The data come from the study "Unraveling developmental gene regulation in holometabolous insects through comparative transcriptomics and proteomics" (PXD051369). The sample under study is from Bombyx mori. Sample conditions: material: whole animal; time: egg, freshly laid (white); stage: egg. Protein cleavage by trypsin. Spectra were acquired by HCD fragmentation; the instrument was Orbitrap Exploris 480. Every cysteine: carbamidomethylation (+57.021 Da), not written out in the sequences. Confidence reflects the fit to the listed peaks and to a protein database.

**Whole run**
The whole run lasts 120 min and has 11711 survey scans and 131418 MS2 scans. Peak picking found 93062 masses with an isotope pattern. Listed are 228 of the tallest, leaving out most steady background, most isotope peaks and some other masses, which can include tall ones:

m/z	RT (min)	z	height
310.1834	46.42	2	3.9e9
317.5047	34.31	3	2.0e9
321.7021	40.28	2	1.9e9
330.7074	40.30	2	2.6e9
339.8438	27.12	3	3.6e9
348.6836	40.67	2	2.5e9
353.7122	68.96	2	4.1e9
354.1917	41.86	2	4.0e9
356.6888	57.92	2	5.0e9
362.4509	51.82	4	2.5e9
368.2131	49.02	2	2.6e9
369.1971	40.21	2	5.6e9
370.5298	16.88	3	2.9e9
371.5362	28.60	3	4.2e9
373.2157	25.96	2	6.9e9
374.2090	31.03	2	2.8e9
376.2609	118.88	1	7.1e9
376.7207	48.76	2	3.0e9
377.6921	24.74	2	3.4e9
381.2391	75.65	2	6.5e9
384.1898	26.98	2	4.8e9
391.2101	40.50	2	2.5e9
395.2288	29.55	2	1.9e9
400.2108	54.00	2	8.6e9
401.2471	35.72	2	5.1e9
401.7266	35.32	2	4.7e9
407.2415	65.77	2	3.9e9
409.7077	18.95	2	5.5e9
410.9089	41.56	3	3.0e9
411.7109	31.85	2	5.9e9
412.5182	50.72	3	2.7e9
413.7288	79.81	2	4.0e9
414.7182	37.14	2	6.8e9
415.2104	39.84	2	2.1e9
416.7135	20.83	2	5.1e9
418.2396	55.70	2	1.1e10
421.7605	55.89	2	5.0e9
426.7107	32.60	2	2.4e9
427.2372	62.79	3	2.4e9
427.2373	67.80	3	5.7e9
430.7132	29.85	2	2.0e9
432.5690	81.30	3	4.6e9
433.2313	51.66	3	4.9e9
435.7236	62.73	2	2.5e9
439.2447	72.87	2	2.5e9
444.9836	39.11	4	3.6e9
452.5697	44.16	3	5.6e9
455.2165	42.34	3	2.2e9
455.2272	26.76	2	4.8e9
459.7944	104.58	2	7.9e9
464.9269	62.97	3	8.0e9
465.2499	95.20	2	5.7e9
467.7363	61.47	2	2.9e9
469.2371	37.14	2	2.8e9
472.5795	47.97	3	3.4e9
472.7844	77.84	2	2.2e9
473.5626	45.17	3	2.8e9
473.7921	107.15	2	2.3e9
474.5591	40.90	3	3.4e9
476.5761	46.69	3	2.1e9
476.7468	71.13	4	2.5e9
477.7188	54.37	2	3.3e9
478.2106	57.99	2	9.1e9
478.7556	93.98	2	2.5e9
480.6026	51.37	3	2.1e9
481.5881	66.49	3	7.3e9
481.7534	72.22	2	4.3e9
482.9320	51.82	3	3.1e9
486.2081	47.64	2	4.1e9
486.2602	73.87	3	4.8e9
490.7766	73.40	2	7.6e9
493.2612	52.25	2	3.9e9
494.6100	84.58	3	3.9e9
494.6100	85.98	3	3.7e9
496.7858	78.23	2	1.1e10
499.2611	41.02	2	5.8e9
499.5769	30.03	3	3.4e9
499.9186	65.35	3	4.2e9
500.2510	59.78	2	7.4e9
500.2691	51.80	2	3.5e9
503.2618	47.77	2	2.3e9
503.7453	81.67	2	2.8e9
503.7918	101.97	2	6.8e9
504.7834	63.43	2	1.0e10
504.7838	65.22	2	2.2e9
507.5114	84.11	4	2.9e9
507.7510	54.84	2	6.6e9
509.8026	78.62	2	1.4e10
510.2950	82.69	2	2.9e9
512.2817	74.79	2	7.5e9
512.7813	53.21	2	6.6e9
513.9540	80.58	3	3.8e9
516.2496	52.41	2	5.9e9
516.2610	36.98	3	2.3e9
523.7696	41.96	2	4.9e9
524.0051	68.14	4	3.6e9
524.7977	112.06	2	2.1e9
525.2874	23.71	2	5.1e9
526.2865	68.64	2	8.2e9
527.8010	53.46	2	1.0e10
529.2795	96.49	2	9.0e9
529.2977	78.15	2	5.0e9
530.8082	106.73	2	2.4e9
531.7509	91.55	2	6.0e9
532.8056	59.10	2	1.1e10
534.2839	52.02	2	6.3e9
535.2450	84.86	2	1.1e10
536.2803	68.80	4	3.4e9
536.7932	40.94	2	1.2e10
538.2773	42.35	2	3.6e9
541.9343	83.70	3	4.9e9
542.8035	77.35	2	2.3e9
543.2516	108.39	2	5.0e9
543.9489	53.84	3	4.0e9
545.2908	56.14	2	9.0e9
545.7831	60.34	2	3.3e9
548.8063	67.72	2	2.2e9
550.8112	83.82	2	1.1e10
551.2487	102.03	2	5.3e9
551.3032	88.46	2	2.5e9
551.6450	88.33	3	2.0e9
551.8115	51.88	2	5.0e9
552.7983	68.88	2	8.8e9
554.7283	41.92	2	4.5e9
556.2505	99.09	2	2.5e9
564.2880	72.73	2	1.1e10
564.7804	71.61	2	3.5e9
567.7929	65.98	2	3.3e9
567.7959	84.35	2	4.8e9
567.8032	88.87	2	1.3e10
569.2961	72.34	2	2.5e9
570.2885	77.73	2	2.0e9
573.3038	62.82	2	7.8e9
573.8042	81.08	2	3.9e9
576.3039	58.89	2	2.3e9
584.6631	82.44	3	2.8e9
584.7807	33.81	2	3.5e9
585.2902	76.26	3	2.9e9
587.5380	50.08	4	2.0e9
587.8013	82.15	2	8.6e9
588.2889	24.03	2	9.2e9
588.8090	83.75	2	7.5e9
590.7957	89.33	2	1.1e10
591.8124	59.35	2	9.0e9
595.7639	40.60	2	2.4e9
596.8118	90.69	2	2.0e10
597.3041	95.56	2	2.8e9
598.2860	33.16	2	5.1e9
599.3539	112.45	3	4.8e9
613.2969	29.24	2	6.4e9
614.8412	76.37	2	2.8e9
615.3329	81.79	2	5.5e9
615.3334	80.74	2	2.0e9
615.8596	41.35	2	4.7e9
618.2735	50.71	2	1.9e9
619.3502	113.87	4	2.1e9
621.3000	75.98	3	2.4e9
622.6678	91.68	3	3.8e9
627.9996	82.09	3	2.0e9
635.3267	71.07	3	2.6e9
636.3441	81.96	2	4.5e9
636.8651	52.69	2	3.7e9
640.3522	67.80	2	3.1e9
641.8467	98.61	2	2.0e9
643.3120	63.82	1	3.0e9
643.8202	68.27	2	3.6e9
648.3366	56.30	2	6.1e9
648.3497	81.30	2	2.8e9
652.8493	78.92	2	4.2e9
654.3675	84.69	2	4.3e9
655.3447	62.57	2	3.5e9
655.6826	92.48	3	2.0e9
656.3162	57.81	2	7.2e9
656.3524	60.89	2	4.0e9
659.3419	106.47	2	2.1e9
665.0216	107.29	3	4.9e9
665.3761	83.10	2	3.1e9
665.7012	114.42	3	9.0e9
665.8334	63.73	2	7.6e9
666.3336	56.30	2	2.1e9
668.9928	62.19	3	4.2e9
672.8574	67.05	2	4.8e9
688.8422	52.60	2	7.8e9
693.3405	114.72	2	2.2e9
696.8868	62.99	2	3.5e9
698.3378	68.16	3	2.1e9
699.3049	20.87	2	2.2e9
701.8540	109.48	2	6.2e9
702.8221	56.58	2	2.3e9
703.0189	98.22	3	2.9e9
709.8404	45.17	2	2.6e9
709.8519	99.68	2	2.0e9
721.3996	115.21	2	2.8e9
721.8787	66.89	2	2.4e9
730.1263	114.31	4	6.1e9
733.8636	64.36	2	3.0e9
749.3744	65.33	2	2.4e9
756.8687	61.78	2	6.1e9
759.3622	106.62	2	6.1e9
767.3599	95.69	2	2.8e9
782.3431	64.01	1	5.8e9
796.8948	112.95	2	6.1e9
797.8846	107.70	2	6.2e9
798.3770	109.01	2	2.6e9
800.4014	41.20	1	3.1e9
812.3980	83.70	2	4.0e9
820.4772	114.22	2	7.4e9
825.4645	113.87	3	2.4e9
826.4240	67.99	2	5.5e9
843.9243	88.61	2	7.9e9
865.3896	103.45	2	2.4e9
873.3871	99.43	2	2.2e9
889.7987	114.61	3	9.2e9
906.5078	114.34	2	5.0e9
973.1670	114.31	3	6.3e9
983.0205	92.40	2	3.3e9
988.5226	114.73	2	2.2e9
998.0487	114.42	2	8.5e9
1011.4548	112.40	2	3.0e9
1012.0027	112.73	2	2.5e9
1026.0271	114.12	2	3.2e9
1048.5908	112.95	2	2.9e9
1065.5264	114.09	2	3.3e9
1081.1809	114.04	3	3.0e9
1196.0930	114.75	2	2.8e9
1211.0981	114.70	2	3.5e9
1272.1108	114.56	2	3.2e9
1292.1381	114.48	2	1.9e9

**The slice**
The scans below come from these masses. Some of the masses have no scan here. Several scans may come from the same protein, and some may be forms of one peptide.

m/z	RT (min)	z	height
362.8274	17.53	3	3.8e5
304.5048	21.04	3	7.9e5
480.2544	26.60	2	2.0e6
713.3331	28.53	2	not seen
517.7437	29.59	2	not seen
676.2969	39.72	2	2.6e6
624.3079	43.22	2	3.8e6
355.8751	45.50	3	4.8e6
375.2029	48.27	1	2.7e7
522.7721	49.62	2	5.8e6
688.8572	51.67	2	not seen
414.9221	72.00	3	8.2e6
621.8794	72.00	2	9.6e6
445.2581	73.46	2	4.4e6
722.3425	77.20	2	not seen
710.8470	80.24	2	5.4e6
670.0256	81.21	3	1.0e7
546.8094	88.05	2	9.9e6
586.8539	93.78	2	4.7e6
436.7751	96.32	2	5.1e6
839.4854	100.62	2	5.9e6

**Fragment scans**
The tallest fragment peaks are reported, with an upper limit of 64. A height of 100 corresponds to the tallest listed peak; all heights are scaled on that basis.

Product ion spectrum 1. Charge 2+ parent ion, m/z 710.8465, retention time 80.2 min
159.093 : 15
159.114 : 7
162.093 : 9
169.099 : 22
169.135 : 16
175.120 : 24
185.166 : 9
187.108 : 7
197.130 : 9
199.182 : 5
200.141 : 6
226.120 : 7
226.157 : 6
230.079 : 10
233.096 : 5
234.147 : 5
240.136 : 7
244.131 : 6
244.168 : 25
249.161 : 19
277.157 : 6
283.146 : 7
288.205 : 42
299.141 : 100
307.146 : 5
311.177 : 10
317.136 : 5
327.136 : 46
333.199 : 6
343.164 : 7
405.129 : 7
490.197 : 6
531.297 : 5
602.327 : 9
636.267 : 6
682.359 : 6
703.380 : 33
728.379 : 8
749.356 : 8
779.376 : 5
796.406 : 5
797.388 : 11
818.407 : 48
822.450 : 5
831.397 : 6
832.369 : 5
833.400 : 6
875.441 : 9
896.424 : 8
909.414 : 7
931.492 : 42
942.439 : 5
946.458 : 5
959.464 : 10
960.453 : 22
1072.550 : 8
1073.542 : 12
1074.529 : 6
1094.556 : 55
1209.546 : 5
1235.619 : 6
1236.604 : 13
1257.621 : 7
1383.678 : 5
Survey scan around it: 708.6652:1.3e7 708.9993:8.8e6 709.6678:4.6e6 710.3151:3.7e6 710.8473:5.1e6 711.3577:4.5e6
Annotated peaks: y1+ at 175.120 | y2+ at 288.205 | y4+ at 531.297 | y5+ at 602.327 | y6+ at 703.380 | y7+ at 818.407 | y8+ at 931.492 | y9+ at 1094.556 | y10+ at 1257.621 | b2+ at 327.136 | b3+ at 490.197 | a2+ at 299.141 | internal-YL-CO at 249.161 | internal-YL at 277.157
Top candidate: YYYLDTAQDLR, high
Source protein: Amidase domain-containing protein (A0A8R2DJE9)

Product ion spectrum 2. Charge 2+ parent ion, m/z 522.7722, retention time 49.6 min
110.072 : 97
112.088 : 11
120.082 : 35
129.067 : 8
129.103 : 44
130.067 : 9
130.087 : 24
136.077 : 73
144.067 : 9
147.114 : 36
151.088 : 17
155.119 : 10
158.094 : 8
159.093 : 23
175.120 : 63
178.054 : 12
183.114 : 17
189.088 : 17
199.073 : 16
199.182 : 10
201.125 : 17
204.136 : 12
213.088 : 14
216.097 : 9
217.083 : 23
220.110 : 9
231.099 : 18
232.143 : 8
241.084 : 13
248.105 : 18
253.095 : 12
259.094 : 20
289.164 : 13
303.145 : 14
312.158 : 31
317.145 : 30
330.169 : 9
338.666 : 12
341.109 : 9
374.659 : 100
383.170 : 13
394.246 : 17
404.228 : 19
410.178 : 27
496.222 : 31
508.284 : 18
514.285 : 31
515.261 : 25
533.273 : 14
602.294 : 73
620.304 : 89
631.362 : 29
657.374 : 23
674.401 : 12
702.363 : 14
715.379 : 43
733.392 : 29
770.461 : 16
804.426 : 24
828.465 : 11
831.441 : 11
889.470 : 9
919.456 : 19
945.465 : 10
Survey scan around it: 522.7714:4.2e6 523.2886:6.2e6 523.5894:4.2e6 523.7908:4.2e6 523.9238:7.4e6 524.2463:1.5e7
Annotated peaks: y1+ at 175.120 | y2+ at 289.164 | y4+ at 515.261 | y5+ at 602.294 | y6+ at 715.379 | y7+ at 828.465 | b2+ at 217.083 | b3+ at 330.169 | y1-NH3+ at 158.094 | b2-H2O+ at 199.073 | b3-H2O+ at 312.158 | a2+ at 189.088 | Imm-R-NH3 at 112.088
Top candidate: DTLISPENR, high
Source protein: LEM domain-containing protein (101739908, A0A8R2LXJ7)

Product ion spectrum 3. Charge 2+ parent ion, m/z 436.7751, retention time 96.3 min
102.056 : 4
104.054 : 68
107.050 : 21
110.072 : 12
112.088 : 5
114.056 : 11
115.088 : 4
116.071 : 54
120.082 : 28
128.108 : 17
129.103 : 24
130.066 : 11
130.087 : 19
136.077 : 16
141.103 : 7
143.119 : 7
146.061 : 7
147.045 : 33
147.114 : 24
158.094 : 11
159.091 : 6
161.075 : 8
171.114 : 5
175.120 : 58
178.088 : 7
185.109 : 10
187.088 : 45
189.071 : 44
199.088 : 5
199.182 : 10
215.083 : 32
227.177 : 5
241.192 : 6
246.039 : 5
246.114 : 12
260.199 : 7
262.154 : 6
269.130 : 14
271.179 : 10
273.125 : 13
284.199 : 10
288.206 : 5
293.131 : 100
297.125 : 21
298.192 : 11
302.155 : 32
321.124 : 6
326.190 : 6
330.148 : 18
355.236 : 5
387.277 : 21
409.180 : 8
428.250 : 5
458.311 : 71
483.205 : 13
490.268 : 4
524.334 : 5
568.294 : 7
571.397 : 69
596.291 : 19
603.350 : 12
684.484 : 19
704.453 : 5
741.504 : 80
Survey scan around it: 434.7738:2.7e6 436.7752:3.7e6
Annotated peaks: y1+ at 175.120 | y2+ at 288.206 | y3+ at 387.277 | y4+ at 458.311 | y5+ at 571.397 | y6+ at 684.484 | y7+ at 741.504 | b2+ at 189.071 | b3+ at 302.155 | y1-NH3+ at 158.094 | y2-NH3+ at 271.179 | a2+ at 161.075 | internal-GLL at 284.199 | internal-GLLA at 355.236 | Imm-M at 104.054 | Imm-R-NH3 at 112.088
Top candidate: MGLLAVIR, high
Source protein: Phosphoacetylglucosamine mutase (pgm, A0A1C9CW41)

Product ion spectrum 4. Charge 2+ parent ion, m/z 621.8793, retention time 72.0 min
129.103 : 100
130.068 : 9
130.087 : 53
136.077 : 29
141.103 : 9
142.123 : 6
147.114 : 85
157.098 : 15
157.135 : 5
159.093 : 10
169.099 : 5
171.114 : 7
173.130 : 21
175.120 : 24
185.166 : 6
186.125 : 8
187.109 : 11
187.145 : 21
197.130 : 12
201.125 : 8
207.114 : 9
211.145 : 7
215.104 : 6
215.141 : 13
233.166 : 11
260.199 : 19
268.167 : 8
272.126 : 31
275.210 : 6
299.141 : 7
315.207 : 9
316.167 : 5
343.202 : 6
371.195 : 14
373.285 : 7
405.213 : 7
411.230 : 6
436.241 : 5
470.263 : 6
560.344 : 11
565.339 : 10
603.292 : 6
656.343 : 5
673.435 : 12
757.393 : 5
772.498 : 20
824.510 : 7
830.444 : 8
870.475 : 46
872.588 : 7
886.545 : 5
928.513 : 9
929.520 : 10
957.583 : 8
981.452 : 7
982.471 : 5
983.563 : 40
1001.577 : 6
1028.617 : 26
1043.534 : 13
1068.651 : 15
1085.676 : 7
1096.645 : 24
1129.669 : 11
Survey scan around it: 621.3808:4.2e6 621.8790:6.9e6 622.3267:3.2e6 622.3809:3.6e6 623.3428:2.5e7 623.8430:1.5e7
Annotated peaks: y1+ at 147.114 | y2+ at 260.199 | y3+ at 373.285 | y7+ at 886.545 | y8+ at 957.583 | y9+ at 1028.617 | y10+ at 1129.669 | y10++ at 565.339 | b2+ at 215.141 | b8+ at 870.475 | b9+ at 983.563 | b10+ at 1096.645 | y1-H2O+ at 129.103 | y1-NH3+ at 130.087 | b2-H2O+ at 197.130 | b3-H2O+ at 268.167 | a2+ at 187.145 | a10+ at 1068.651
Top candidate: LTAALREDLLK, high
Source protein: Amidase domain-containing protein (A0A8R2DJE9)

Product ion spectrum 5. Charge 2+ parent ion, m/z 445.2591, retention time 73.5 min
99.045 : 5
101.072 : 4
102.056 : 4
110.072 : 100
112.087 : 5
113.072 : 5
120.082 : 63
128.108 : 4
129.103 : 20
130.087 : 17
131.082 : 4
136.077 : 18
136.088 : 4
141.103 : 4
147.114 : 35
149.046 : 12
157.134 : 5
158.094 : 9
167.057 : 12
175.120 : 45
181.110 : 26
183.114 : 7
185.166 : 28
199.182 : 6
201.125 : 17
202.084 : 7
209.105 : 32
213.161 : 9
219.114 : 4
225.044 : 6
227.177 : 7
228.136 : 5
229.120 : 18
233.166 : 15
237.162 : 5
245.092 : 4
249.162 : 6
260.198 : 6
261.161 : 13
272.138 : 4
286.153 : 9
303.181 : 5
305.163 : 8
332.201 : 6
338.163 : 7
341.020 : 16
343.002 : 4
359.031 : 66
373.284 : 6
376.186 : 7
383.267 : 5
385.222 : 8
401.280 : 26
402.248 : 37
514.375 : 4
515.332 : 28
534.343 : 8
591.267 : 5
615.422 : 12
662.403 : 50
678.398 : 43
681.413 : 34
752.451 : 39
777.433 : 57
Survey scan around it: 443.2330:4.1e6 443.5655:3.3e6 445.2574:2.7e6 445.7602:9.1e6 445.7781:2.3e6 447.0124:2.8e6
Annotated peaks: y1+ at 175.120 | y4+ at 534.343 | y5+ at 681.413 | y6+ at 752.451 | b2+ at 209.105 | y1-NH3+ at 158.094 | y2-NH3+ at 305.163 | b3-H2O+ at 338.163 | a2+ at 181.110 | internal-AFL at 332.201 | Imm-H at 110.072 | Imm-R-NH3 at 112.087 | Imm-F at 120.082
Top candidate: HAFLVFR, high
Source protein: Amidase domain-containing protein (A0A8R2DJE9)

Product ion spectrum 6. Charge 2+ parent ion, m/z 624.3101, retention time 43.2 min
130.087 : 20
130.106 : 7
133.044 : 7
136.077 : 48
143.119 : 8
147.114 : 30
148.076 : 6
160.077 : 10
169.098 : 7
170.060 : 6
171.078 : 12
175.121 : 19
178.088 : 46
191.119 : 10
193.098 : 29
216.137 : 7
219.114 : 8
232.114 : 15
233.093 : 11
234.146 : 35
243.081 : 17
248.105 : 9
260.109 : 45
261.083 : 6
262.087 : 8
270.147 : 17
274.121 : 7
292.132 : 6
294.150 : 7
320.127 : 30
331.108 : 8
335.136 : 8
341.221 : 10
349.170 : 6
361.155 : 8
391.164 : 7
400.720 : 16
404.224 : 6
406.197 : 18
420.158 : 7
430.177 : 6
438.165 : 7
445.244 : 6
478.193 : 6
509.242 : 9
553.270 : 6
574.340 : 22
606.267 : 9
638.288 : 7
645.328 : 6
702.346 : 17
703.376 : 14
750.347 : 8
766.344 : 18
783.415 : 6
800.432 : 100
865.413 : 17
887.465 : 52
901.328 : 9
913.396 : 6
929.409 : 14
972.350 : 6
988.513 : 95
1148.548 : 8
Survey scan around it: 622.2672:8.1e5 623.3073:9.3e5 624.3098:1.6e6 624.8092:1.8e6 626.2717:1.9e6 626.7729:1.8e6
Annotated peaks: y1+ at 175.121 | y3+ at 404.224 | y5+ at 574.340 | y6+ at 703.376 | y7+ at 800.432 | y7++ at 400.720 | y8+ at 887.465 | y9+ at 988.513 | y10+ at 1148.548 | b2+ at 260.109 | b3+ at 361.155 | y7-NH3+ at 783.415 | b4-H2O+ at 430.177 | a2+ at 232.114 | Imm-C(cam) at 133.044
Top candidate: VCTSPEGLQTR, high
Source protein: Phosphoacetylglucosamine mutase (pgm, A0A1C9CW41)

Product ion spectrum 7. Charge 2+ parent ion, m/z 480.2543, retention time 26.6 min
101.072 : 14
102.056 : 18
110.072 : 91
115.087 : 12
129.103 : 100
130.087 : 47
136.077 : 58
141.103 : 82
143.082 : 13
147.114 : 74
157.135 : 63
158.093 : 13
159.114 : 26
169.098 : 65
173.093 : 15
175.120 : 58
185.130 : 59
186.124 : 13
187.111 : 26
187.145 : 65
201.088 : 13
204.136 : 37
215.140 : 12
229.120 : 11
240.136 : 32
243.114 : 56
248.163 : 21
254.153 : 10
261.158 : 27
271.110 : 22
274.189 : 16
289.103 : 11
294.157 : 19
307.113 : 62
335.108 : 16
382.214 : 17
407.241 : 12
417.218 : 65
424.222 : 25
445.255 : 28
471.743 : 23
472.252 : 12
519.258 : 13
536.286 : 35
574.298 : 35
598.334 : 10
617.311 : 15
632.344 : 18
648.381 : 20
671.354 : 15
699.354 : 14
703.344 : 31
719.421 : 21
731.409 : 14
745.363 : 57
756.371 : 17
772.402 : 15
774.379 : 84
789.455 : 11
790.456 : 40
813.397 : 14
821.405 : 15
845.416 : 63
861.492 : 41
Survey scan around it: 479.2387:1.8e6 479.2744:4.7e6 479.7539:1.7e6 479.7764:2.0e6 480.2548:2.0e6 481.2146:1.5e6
Annotated peaks: y1+ at 175.120 | y4+ at 445.255 | y5+ at 574.298 | y6+ at 703.344 | y7+ at 774.379 | y8+ at 845.416 | b2+ at 185.130 | y1-NH3+ at 158.093 | y7-H2O+ at 756.371 | a2+ at 157.135 | Imm-Q at 101.072 | Imm-E at 102.056
Top candidate: IAAEEAAQR picked at isotope +1, fairly high

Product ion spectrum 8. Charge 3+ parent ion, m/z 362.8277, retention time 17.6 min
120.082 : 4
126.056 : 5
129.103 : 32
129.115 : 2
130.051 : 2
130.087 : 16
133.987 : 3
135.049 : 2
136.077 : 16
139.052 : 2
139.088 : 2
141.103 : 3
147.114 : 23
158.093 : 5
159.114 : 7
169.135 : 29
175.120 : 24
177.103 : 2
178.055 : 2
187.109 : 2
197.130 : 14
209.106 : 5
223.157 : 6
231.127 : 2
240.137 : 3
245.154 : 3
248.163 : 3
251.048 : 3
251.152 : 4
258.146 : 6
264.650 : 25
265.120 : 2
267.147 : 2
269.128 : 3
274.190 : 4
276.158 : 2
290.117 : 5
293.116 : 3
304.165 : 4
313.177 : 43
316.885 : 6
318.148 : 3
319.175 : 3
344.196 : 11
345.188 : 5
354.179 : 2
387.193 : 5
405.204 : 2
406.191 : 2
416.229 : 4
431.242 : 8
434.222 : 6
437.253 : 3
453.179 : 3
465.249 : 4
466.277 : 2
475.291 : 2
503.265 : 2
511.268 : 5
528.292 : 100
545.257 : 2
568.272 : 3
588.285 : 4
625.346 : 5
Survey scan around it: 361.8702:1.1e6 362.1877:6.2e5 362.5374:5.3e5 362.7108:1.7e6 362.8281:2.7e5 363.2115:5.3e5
Annotated peaks: y1+ at 175.120 | y2+ at 274.190 | y3+ at 434.222 | b2+ at 209.106 | b4+ at 453.179 | y1-NH3+ at 158.093 | y4-H2O+ at 545.257 | Imm-R at 129.115
Top candidate: AHEDAECVR, medium
Source protein: Amidase domain-containing protein (A0A8R2DJE9), if the peptide is right

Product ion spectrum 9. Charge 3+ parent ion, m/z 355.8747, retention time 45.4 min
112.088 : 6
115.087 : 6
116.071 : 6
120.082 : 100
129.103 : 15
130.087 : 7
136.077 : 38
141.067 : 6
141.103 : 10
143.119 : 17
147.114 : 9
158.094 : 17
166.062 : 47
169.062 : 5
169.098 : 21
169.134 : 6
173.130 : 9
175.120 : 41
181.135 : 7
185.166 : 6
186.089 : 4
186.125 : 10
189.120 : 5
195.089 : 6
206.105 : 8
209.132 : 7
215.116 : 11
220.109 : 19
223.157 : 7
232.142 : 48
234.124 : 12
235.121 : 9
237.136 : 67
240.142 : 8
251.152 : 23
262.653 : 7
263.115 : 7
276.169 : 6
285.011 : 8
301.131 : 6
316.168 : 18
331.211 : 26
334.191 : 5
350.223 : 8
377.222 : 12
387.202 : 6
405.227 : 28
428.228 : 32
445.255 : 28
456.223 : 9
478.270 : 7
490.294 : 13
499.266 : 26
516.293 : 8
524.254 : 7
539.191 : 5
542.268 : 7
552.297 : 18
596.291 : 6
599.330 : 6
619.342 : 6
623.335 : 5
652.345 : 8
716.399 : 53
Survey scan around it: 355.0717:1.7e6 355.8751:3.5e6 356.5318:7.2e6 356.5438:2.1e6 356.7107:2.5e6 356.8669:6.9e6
Annotated peaks: y1+ at 175.120 | y2+ at 276.169 | y3+ at 377.222 | y4+ at 490.294 | y5+ at 619.342 | y6+ at 716.399 | b3+ at 350.223 | y1-NH3+ at 158.094 | y4-NH3++ at 237.136 | a2+ at 185.166 | Imm-R-NH3 at 112.088
Top candidate: VIHPELTTR, fairly high / VHIPELTTR, very low
These differ by one swap of neighbours.
Source protein: LEM domain-containing protein (101739908, A0A8R2LXJ7)
Apparently also in the isolation window: VHPAFANVGR (3+, m/z 356.53): y2+ at 232.142 | y3+ at 331.211 | b3+ at 334.191 | b4+ at 405.227 | y4+ at 445.255 | y5+ at 516.293 | b5+ at 552.297 | b6+ at 623.335

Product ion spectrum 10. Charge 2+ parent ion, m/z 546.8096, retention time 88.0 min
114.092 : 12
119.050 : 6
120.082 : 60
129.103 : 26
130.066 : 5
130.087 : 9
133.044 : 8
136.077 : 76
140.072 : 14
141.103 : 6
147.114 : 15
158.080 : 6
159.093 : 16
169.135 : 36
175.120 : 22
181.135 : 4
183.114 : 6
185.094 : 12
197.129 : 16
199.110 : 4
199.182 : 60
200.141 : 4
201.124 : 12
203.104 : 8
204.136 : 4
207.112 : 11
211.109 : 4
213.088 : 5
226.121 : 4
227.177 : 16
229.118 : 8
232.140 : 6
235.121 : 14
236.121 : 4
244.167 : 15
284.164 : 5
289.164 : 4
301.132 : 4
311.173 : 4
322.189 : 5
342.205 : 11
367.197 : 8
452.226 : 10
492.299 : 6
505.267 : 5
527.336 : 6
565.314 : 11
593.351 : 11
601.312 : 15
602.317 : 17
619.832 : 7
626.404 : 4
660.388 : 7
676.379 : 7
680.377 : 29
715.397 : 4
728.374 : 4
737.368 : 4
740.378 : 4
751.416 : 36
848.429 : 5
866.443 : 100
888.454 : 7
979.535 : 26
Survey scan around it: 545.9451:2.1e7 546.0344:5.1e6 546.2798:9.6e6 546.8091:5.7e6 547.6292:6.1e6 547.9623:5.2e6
Annotated peaks: y1+ at 175.120 | y2+ at 232.140 | y4+ at 492.299 | y5+ at 593.351 | y6+ at 680.377 | y7+ at 751.416 | y8+ at 866.443 | y9+ at 979.535 | b2+ at 227.177 | b3+ at 342.205 | y8-H2O+ at 848.429 | a2+ at 199.182 | internal-LD-CO at 201.124 | internal-LD at 229.118 | Imm-F at 120.082
Top candidate: ILDASTFIGR, high
Source protein: Adenylosuccinate lyase (A0A8R1WLQ0)

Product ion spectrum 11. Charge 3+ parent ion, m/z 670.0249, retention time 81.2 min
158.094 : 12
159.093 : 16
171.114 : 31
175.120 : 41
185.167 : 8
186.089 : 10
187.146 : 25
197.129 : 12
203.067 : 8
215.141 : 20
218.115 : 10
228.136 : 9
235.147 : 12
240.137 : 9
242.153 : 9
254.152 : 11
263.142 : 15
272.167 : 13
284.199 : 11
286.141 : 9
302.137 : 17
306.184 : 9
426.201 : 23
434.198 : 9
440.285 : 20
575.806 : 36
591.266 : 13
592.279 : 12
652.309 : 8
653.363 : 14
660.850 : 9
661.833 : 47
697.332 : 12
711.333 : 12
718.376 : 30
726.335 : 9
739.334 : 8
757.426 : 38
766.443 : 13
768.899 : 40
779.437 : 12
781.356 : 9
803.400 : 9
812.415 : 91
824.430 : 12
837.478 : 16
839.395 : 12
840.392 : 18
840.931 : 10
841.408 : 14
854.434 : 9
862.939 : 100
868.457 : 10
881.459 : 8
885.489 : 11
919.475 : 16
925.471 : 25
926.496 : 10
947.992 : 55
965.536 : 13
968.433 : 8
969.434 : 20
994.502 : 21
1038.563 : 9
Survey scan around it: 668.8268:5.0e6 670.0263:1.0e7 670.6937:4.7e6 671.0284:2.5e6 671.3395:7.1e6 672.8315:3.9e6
Annotated peaks: y1+ at 175.120 | y6+ at 697.332 | y9+ at 994.502 | y10++ at 575.806 | y12++ at 661.833 | y13++ at 718.376 | y14++ at 768.899 | y15++ at 812.415 | y16++ at 862.939 | y17++ at 919.475 | y18++ at 947.992 | b2+ at 171.114 | b3+ at 284.199 | y1-NH3+ at 158.094 | y16-NH3++ at 854.434 | internal-LT-CO at 187.146 | internal-LT-H2O at 197.129 | internal-LT at 215.141 | internal-LGD at 286.141
Top candidate: LGLTSTLGDRPSIGNYTSR, high
Source protein: LEM domain-containing protein (101739908, A0A8R2LXJ7)

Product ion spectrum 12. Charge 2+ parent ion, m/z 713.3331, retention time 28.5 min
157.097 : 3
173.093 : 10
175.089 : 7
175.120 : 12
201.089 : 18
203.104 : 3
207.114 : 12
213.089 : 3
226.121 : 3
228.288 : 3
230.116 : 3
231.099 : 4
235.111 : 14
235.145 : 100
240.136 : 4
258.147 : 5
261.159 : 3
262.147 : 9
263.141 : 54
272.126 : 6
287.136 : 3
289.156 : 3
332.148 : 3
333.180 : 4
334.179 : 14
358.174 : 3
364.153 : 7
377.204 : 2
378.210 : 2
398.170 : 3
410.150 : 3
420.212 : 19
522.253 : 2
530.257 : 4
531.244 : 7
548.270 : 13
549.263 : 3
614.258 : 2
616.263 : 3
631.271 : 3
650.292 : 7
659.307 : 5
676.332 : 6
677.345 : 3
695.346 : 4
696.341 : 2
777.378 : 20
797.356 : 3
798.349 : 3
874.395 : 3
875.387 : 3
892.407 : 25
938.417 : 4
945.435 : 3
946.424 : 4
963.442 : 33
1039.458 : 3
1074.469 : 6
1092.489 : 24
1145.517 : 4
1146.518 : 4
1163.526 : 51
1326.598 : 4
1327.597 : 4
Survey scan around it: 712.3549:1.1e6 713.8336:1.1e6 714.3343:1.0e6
Annotated peaks: y3+ at 333.180 | y4+ at 420.212 | y5+ at 548.270 | y6+ at 676.332 | y7+ at 777.378 | y8+ at 892.407 | y9+ at 963.442 | y10+ at 1092.489 | y11+ at 1163.526 | y12+ at 1326.598 | b2+ at 263.141 | b3+ at 334.179 | y5-H2O+ at 530.257 | y5-NH3+ at 531.244 | y6-NH3+ at 659.307 | y8-H2O+ at 874.395 | y8-NH3+ at 875.387 | y9-H2O+ at 945.435 | y9-NH3+ at 946.424 | y10-H2O+ at 1074.469 | y11-H2O+ at 1145.517 | b6-H2O+ at 631.271 | b11-H2O+ at 1146.518 | a2+ at 235.145 | internal-AE-CO at 173.093 | internal-AE at 201.089 | internal-YA-CO at 207.114 | internal-TQ at 230.116 | internal-YA at 235.111 | internal-AEA at 272.126 | internal-QSA at 287.136 | internal-TQQ at 358.174 | internal-YAE at 364.153 | y12+ M+1 at 1327.597
Top candidate: VYAEADTQQSADK, high
Source protein: Phosphoacetylglucosamine mutase (pgm, A0A1C9CW41)

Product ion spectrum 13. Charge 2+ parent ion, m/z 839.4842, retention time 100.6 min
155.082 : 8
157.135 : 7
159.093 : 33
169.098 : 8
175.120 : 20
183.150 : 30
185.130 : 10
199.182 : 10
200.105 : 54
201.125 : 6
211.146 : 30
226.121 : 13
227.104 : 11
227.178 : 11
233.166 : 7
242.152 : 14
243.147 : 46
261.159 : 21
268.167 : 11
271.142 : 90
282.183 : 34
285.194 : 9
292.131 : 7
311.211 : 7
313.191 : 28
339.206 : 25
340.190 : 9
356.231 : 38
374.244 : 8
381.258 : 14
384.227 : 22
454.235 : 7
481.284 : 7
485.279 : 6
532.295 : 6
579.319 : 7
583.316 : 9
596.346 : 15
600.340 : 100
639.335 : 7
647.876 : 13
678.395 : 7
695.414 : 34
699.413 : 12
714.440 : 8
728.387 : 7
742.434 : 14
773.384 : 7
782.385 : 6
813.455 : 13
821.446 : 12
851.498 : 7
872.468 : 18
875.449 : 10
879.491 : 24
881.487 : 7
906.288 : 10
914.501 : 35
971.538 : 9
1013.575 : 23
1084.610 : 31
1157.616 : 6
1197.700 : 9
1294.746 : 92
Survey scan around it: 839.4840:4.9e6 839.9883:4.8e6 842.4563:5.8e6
Annotated peaks: y2+ at 261.159 | y3+ at 374.244 | y5+ at 600.340 | y6+ at 699.413 | y7+ at 813.455 | y8+ at 914.501 | y9+ at 1013.575 | y10+ at 1084.610 | y11+ at 1197.700 | y12+ at 1294.746 | y12++ at 647.876 | b3+ at 200.105 | b4+ at 271.142 | b5+ at 384.227 | b6+ at 481.284 | y2-H2O+ at 243.147 | y3-H2O+ at 356.231 | y4-H2O+ at 485.279 | y5-NH3+ at 583.316 | y13-H2O++ at 695.414 | internal-AL-CO at 157.135 | internal-LP-CO at 183.150 | internal-AL at 185.130 | internal-VT at 201.125 | internal-LP at 211.146 | internal-PE at 227.104 | internal-GAL at 242.152 | internal-ALP at 282.183 | internal-AGAL at 313.191 | internal-GALP at 339.206 | internal-PEI at 340.190 | internal-PEIN at 454.235 | internal-PLAVTN at 596.346
Top candidate: AAGALPLAVTNVPEINK, high
Source protein: Amidase domain-containing protein (A0A8R2DJE9)

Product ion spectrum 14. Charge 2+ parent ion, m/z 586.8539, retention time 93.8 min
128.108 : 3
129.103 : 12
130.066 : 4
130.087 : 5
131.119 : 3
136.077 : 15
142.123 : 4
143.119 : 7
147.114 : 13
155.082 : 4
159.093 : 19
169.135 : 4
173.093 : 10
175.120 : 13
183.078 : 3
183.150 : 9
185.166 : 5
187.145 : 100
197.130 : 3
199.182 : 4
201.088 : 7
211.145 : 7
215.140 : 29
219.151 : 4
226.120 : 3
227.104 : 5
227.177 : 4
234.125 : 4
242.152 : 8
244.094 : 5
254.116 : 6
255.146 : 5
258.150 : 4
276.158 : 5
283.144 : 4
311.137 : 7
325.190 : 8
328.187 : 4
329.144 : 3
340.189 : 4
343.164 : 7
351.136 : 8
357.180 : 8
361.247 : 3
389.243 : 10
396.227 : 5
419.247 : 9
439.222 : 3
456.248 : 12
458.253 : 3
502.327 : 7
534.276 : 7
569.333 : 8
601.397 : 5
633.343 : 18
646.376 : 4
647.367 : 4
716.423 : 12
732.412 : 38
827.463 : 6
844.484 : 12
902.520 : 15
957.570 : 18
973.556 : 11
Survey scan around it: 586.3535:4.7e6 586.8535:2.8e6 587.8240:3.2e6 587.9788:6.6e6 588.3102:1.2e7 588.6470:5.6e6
Annotated peaks: y1+ at 147.114 | y2+ at 276.158 | y3+ at 389.243 | y4+ at 502.327 | y5+ at 601.397 | y6+ at 716.423 | y7+ at 844.484 | y8+ at 957.570 | b2+ at 215.140 | y1-H2O+ at 129.103 | y1-NH3+ at 130.087 | y2-H2O+ at 258.150 | y7-NH3+ at 827.463 | b2-H2O+ at 197.130 | a2+ at 187.145 | internal-DVI at 328.187 | internal-QDV at 343.164 | internal-IQD at 357.180 | internal-IQDV at 456.248
Top candidate: TIIQDVILEK picked at isotope +1, high
Source protein: LEM domain-containing protein (101739908, A0A8R2LXJ7)

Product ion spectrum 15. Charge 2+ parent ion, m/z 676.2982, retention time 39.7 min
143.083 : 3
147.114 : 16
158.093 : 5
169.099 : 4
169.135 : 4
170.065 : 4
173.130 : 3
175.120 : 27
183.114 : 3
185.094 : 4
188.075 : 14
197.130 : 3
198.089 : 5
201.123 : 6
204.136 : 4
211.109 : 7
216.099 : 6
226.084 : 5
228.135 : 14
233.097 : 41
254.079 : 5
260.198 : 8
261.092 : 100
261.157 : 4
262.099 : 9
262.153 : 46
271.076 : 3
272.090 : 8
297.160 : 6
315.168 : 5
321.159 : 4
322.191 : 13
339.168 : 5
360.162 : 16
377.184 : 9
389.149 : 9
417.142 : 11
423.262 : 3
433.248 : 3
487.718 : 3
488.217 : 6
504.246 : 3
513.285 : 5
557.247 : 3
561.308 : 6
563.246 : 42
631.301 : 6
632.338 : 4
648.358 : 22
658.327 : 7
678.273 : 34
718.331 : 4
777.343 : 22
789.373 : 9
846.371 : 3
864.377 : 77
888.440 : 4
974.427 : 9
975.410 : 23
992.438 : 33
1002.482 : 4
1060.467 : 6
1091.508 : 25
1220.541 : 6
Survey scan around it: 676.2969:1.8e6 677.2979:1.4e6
Annotated peaks: y1+ at 175.120 | y2+ at 262.153 | y3+ at 377.184 | y5+ at 563.246 | y6+ at 678.273 | y7+ at 777.343 | y8+ at 864.377 | y9+ at 992.438 | y10+ at 1091.508 | y11+ at 1220.541 | b2+ at 261.092 | b3+ at 360.162 | b4+ at 488.217 | b8+ at 846.371 | b9+ at 975.410 | y1-NH3+ at 158.093 | y9-H2O+ at 974.427 | y9-H2O++ at 487.718 | b5-H2O+ at 557.247 | a2+ at 233.097 | internal-QS-H2O at 198.089 | internal-QS at 216.099 | internal-VQ at 228.135 | internal-VQS-H2O at 297.160 | internal-VQS at 315.168
Top candidate: MEVQSVDGEDSR, high
Source protein: LEM domain-containing protein (101739908, A0A8R2LXJ7)

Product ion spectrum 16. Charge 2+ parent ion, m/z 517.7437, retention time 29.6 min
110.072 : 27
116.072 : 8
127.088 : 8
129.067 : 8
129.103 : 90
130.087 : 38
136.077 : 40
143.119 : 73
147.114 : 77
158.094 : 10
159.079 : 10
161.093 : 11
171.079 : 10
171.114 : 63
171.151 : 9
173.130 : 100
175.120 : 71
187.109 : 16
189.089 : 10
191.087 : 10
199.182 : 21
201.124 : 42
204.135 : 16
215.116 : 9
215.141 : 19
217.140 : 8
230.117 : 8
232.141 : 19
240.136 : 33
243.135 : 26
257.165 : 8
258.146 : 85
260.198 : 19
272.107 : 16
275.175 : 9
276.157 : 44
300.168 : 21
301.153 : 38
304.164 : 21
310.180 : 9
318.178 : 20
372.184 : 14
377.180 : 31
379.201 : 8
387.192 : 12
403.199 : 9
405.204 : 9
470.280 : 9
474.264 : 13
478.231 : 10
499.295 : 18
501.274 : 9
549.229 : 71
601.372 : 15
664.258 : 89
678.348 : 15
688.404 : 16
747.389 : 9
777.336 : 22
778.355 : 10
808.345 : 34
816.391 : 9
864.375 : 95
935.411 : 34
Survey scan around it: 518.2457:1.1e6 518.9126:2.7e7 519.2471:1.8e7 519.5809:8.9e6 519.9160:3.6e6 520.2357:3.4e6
Annotated peaks: y1+ at 175.120 | y3+ at 377.180 | y5+ at 549.229 | y6+ at 664.258 | y7+ at 777.336 | y8+ at 864.375 | y9+ at 935.411 | b2+ at 171.114 | b3+ at 258.146 | y1-NH3+ at 158.094 | b3-H2O+ at 240.136 | a2+ at 143.119 | internal-ASLD at 387.192
Top candidate: VASLDGDSDR, high
Source protein: Phosphoacetylglucosamine mutase (pgm, A0A1C9CW41)

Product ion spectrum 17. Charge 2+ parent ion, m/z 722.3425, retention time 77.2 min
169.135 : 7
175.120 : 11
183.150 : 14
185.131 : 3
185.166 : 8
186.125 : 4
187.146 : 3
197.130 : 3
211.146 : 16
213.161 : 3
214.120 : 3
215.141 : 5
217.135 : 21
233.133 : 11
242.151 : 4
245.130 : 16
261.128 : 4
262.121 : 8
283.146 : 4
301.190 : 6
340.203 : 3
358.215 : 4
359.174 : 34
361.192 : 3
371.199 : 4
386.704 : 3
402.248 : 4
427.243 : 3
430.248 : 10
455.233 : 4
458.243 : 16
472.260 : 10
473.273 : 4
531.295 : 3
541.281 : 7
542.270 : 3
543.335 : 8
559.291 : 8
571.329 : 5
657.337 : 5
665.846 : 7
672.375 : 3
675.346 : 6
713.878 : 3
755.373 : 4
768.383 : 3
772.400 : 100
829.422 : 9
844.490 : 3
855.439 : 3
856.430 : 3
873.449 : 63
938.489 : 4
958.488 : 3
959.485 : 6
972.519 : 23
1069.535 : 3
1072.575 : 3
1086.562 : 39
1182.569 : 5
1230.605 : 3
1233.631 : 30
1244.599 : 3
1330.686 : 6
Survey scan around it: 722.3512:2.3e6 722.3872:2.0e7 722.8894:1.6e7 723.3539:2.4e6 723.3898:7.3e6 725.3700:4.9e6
Annotated peaks: -
Top candidate: no peptide assigned

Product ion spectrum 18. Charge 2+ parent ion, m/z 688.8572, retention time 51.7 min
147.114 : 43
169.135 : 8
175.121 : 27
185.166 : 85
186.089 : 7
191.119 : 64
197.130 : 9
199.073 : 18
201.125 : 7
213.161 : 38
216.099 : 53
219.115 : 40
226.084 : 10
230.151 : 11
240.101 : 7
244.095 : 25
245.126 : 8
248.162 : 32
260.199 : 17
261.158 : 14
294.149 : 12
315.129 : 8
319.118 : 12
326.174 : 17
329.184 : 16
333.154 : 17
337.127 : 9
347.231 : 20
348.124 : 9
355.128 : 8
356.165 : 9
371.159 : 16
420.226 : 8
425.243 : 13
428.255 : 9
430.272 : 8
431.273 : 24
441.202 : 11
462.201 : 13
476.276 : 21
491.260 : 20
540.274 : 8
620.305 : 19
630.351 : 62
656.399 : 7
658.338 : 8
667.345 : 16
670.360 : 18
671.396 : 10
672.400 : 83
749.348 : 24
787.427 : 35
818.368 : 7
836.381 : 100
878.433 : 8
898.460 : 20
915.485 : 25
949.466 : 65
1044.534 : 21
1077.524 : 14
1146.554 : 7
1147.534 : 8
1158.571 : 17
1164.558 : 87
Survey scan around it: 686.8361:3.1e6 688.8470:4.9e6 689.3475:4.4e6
Annotated peaks: y1+ at 175.121 | y4+ at 420.226 | y5+ at 491.260 | y6+ at 620.305 | y7+ at 749.348 | y8+ at 836.381 | y9+ at 949.466 | y10+ at 1077.524 | y11+ at 1164.558 | b2+ at 213.161 | b4+ at 428.255 | b10+ at 1044.534 | y8-H2O+ at 818.368 | y11-H2O+ at 1146.554 | y11-NH3+ at 1147.534 | a2+ at 185.166 | internal-ISQ at 329.184
Top candidate: VISQLSEEASSAR, high
Source protein: Amidase domain-containing protein (A0A8R2DJE9)
Apparently also in the isolation window: FANEQDPVEVTK (2+, m/z 688.84): y1+ at 147.114 | b2+ at 219.115 | y2+ at 248.162 | y3+ at 347.231 | b4+ at 462.201 | y4+ at 476.276 | y6+ at 672.400 | y7+ at 787.427 | y8+ at 915.485 | y10+ at 1158.571

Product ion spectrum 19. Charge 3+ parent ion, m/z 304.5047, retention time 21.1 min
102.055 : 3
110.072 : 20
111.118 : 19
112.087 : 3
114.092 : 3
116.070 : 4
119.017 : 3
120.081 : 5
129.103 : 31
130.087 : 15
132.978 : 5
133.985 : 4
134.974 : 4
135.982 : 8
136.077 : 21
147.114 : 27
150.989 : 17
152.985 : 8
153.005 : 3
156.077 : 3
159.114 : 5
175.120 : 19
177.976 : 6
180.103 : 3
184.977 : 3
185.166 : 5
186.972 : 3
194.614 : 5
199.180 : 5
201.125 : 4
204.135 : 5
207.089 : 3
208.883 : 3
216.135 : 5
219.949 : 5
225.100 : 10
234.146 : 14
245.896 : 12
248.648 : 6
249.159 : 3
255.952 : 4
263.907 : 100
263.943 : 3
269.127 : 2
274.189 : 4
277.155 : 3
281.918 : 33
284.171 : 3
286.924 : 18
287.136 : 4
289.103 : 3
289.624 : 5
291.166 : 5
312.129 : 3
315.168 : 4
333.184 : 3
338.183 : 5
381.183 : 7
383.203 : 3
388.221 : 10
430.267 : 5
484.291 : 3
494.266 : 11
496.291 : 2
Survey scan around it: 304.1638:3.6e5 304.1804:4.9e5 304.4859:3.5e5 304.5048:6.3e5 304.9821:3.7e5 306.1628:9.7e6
Annotated peaks: y1+ at 147.114 | y2+ at 234.146 | y3+ at 291.166 | y4+ at 388.221 | y4++ at 194.614 | b2+ at 201.125 | b3+ at 338.183 | b8++ at 383.203 | y1-H2O+ at 129.103 | y1-NH3+ at 130.087 | y2-H2O+ at 216.135 | Imm-H at 110.072
Top candidate: ISHSVPGSK, high
Source protein: Amidase domain-containing protein (A0A8R2DJE9)

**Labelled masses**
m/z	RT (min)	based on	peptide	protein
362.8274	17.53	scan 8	AHEDAECVR (uncertain)	Amidase domain-containing protein (A0A8R2DJE9), if the peptide is right
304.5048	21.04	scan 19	ISHSVPGSK	Amidase domain-containing protein (A0A8R2DJE9)
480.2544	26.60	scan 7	IAAEEAAQR picked at isotope +1	-
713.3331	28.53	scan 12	VYAEADTQQSADK	pgm
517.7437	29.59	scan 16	VASLDGDSDR	pgm
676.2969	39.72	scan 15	MEVQSVDGEDSR	LEM domain-containing protein (A0A8R2LXJ7)
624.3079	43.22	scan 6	VCTSPEGLQTR	pgm
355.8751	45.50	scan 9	VIHPELTTR	LEM domain-containing protein (A0A8R2LXJ7)
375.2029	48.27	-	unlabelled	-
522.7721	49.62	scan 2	DTLISPENR	LEM domain-containing protein (A0A8R2LXJ7)
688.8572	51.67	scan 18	VISQLSEEASSAR	Amidase domain-containing protein (A0A8R2DJE9)
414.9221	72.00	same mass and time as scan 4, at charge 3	LTAALREDLLK	Amidase domain-containing protein (A0A8R2DJE9)
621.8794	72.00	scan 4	LTAALREDLLK	Amidase domain-containing protein (A0A8R2DJE9)
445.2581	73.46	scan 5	HAFLVFR	Amidase domain-containing protein (A0A8R2DJE9)
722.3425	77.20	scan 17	unlabelled	-
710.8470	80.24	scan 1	YYYLDTAQDLR	Amidase domain-containing protein (A0A8R2DJE9)
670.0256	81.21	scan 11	LGLTSTLGDRPSIGNYTSR	LEM domain-containing protein (A0A8R2LXJ7)
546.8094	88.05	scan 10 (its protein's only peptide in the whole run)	ILDASTFIGR	Adenylosuccinate lyase (A0A8R1WLQ0) (rests on one peptide)
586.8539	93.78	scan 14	TIIQDVILEK picked at isotope +1	LEM domain-containing protein (A0A8R2LXJ7)
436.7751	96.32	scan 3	MGLLAVIR	pgm
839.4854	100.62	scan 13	AAGALPLAVTNVPEINK	Amidase domain-containing protein (A0A8R2DJE9)

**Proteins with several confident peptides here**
- Scans 1, 4, 5, 13, 18 and 19: 6 peptides of Amidase domain-containing protein (A0A8R2DJE9). These scans cover residues 11-19, 34-40, 186-202, 327-337, 352-364 and 441-451 of its 545 residues. Scan 8 may belong here too.
- Scans 2, 9, 11, 14 and 15: 5 peptides of LEM domain-containing protein (101739908, A0A8R2LXJ7). These scans cover residues 227-245, 404-412, 587-595, 618-629 and 685-694 of its 775 residues.
- Scans 3, 6, 12 and 16: 4 peptides of Phosphoacetylglucosamine mutase (pgm, A0A1C9CW41). These scans cover residues 46-53, 277-286, 476-486 and 512-524 of its 548 residues.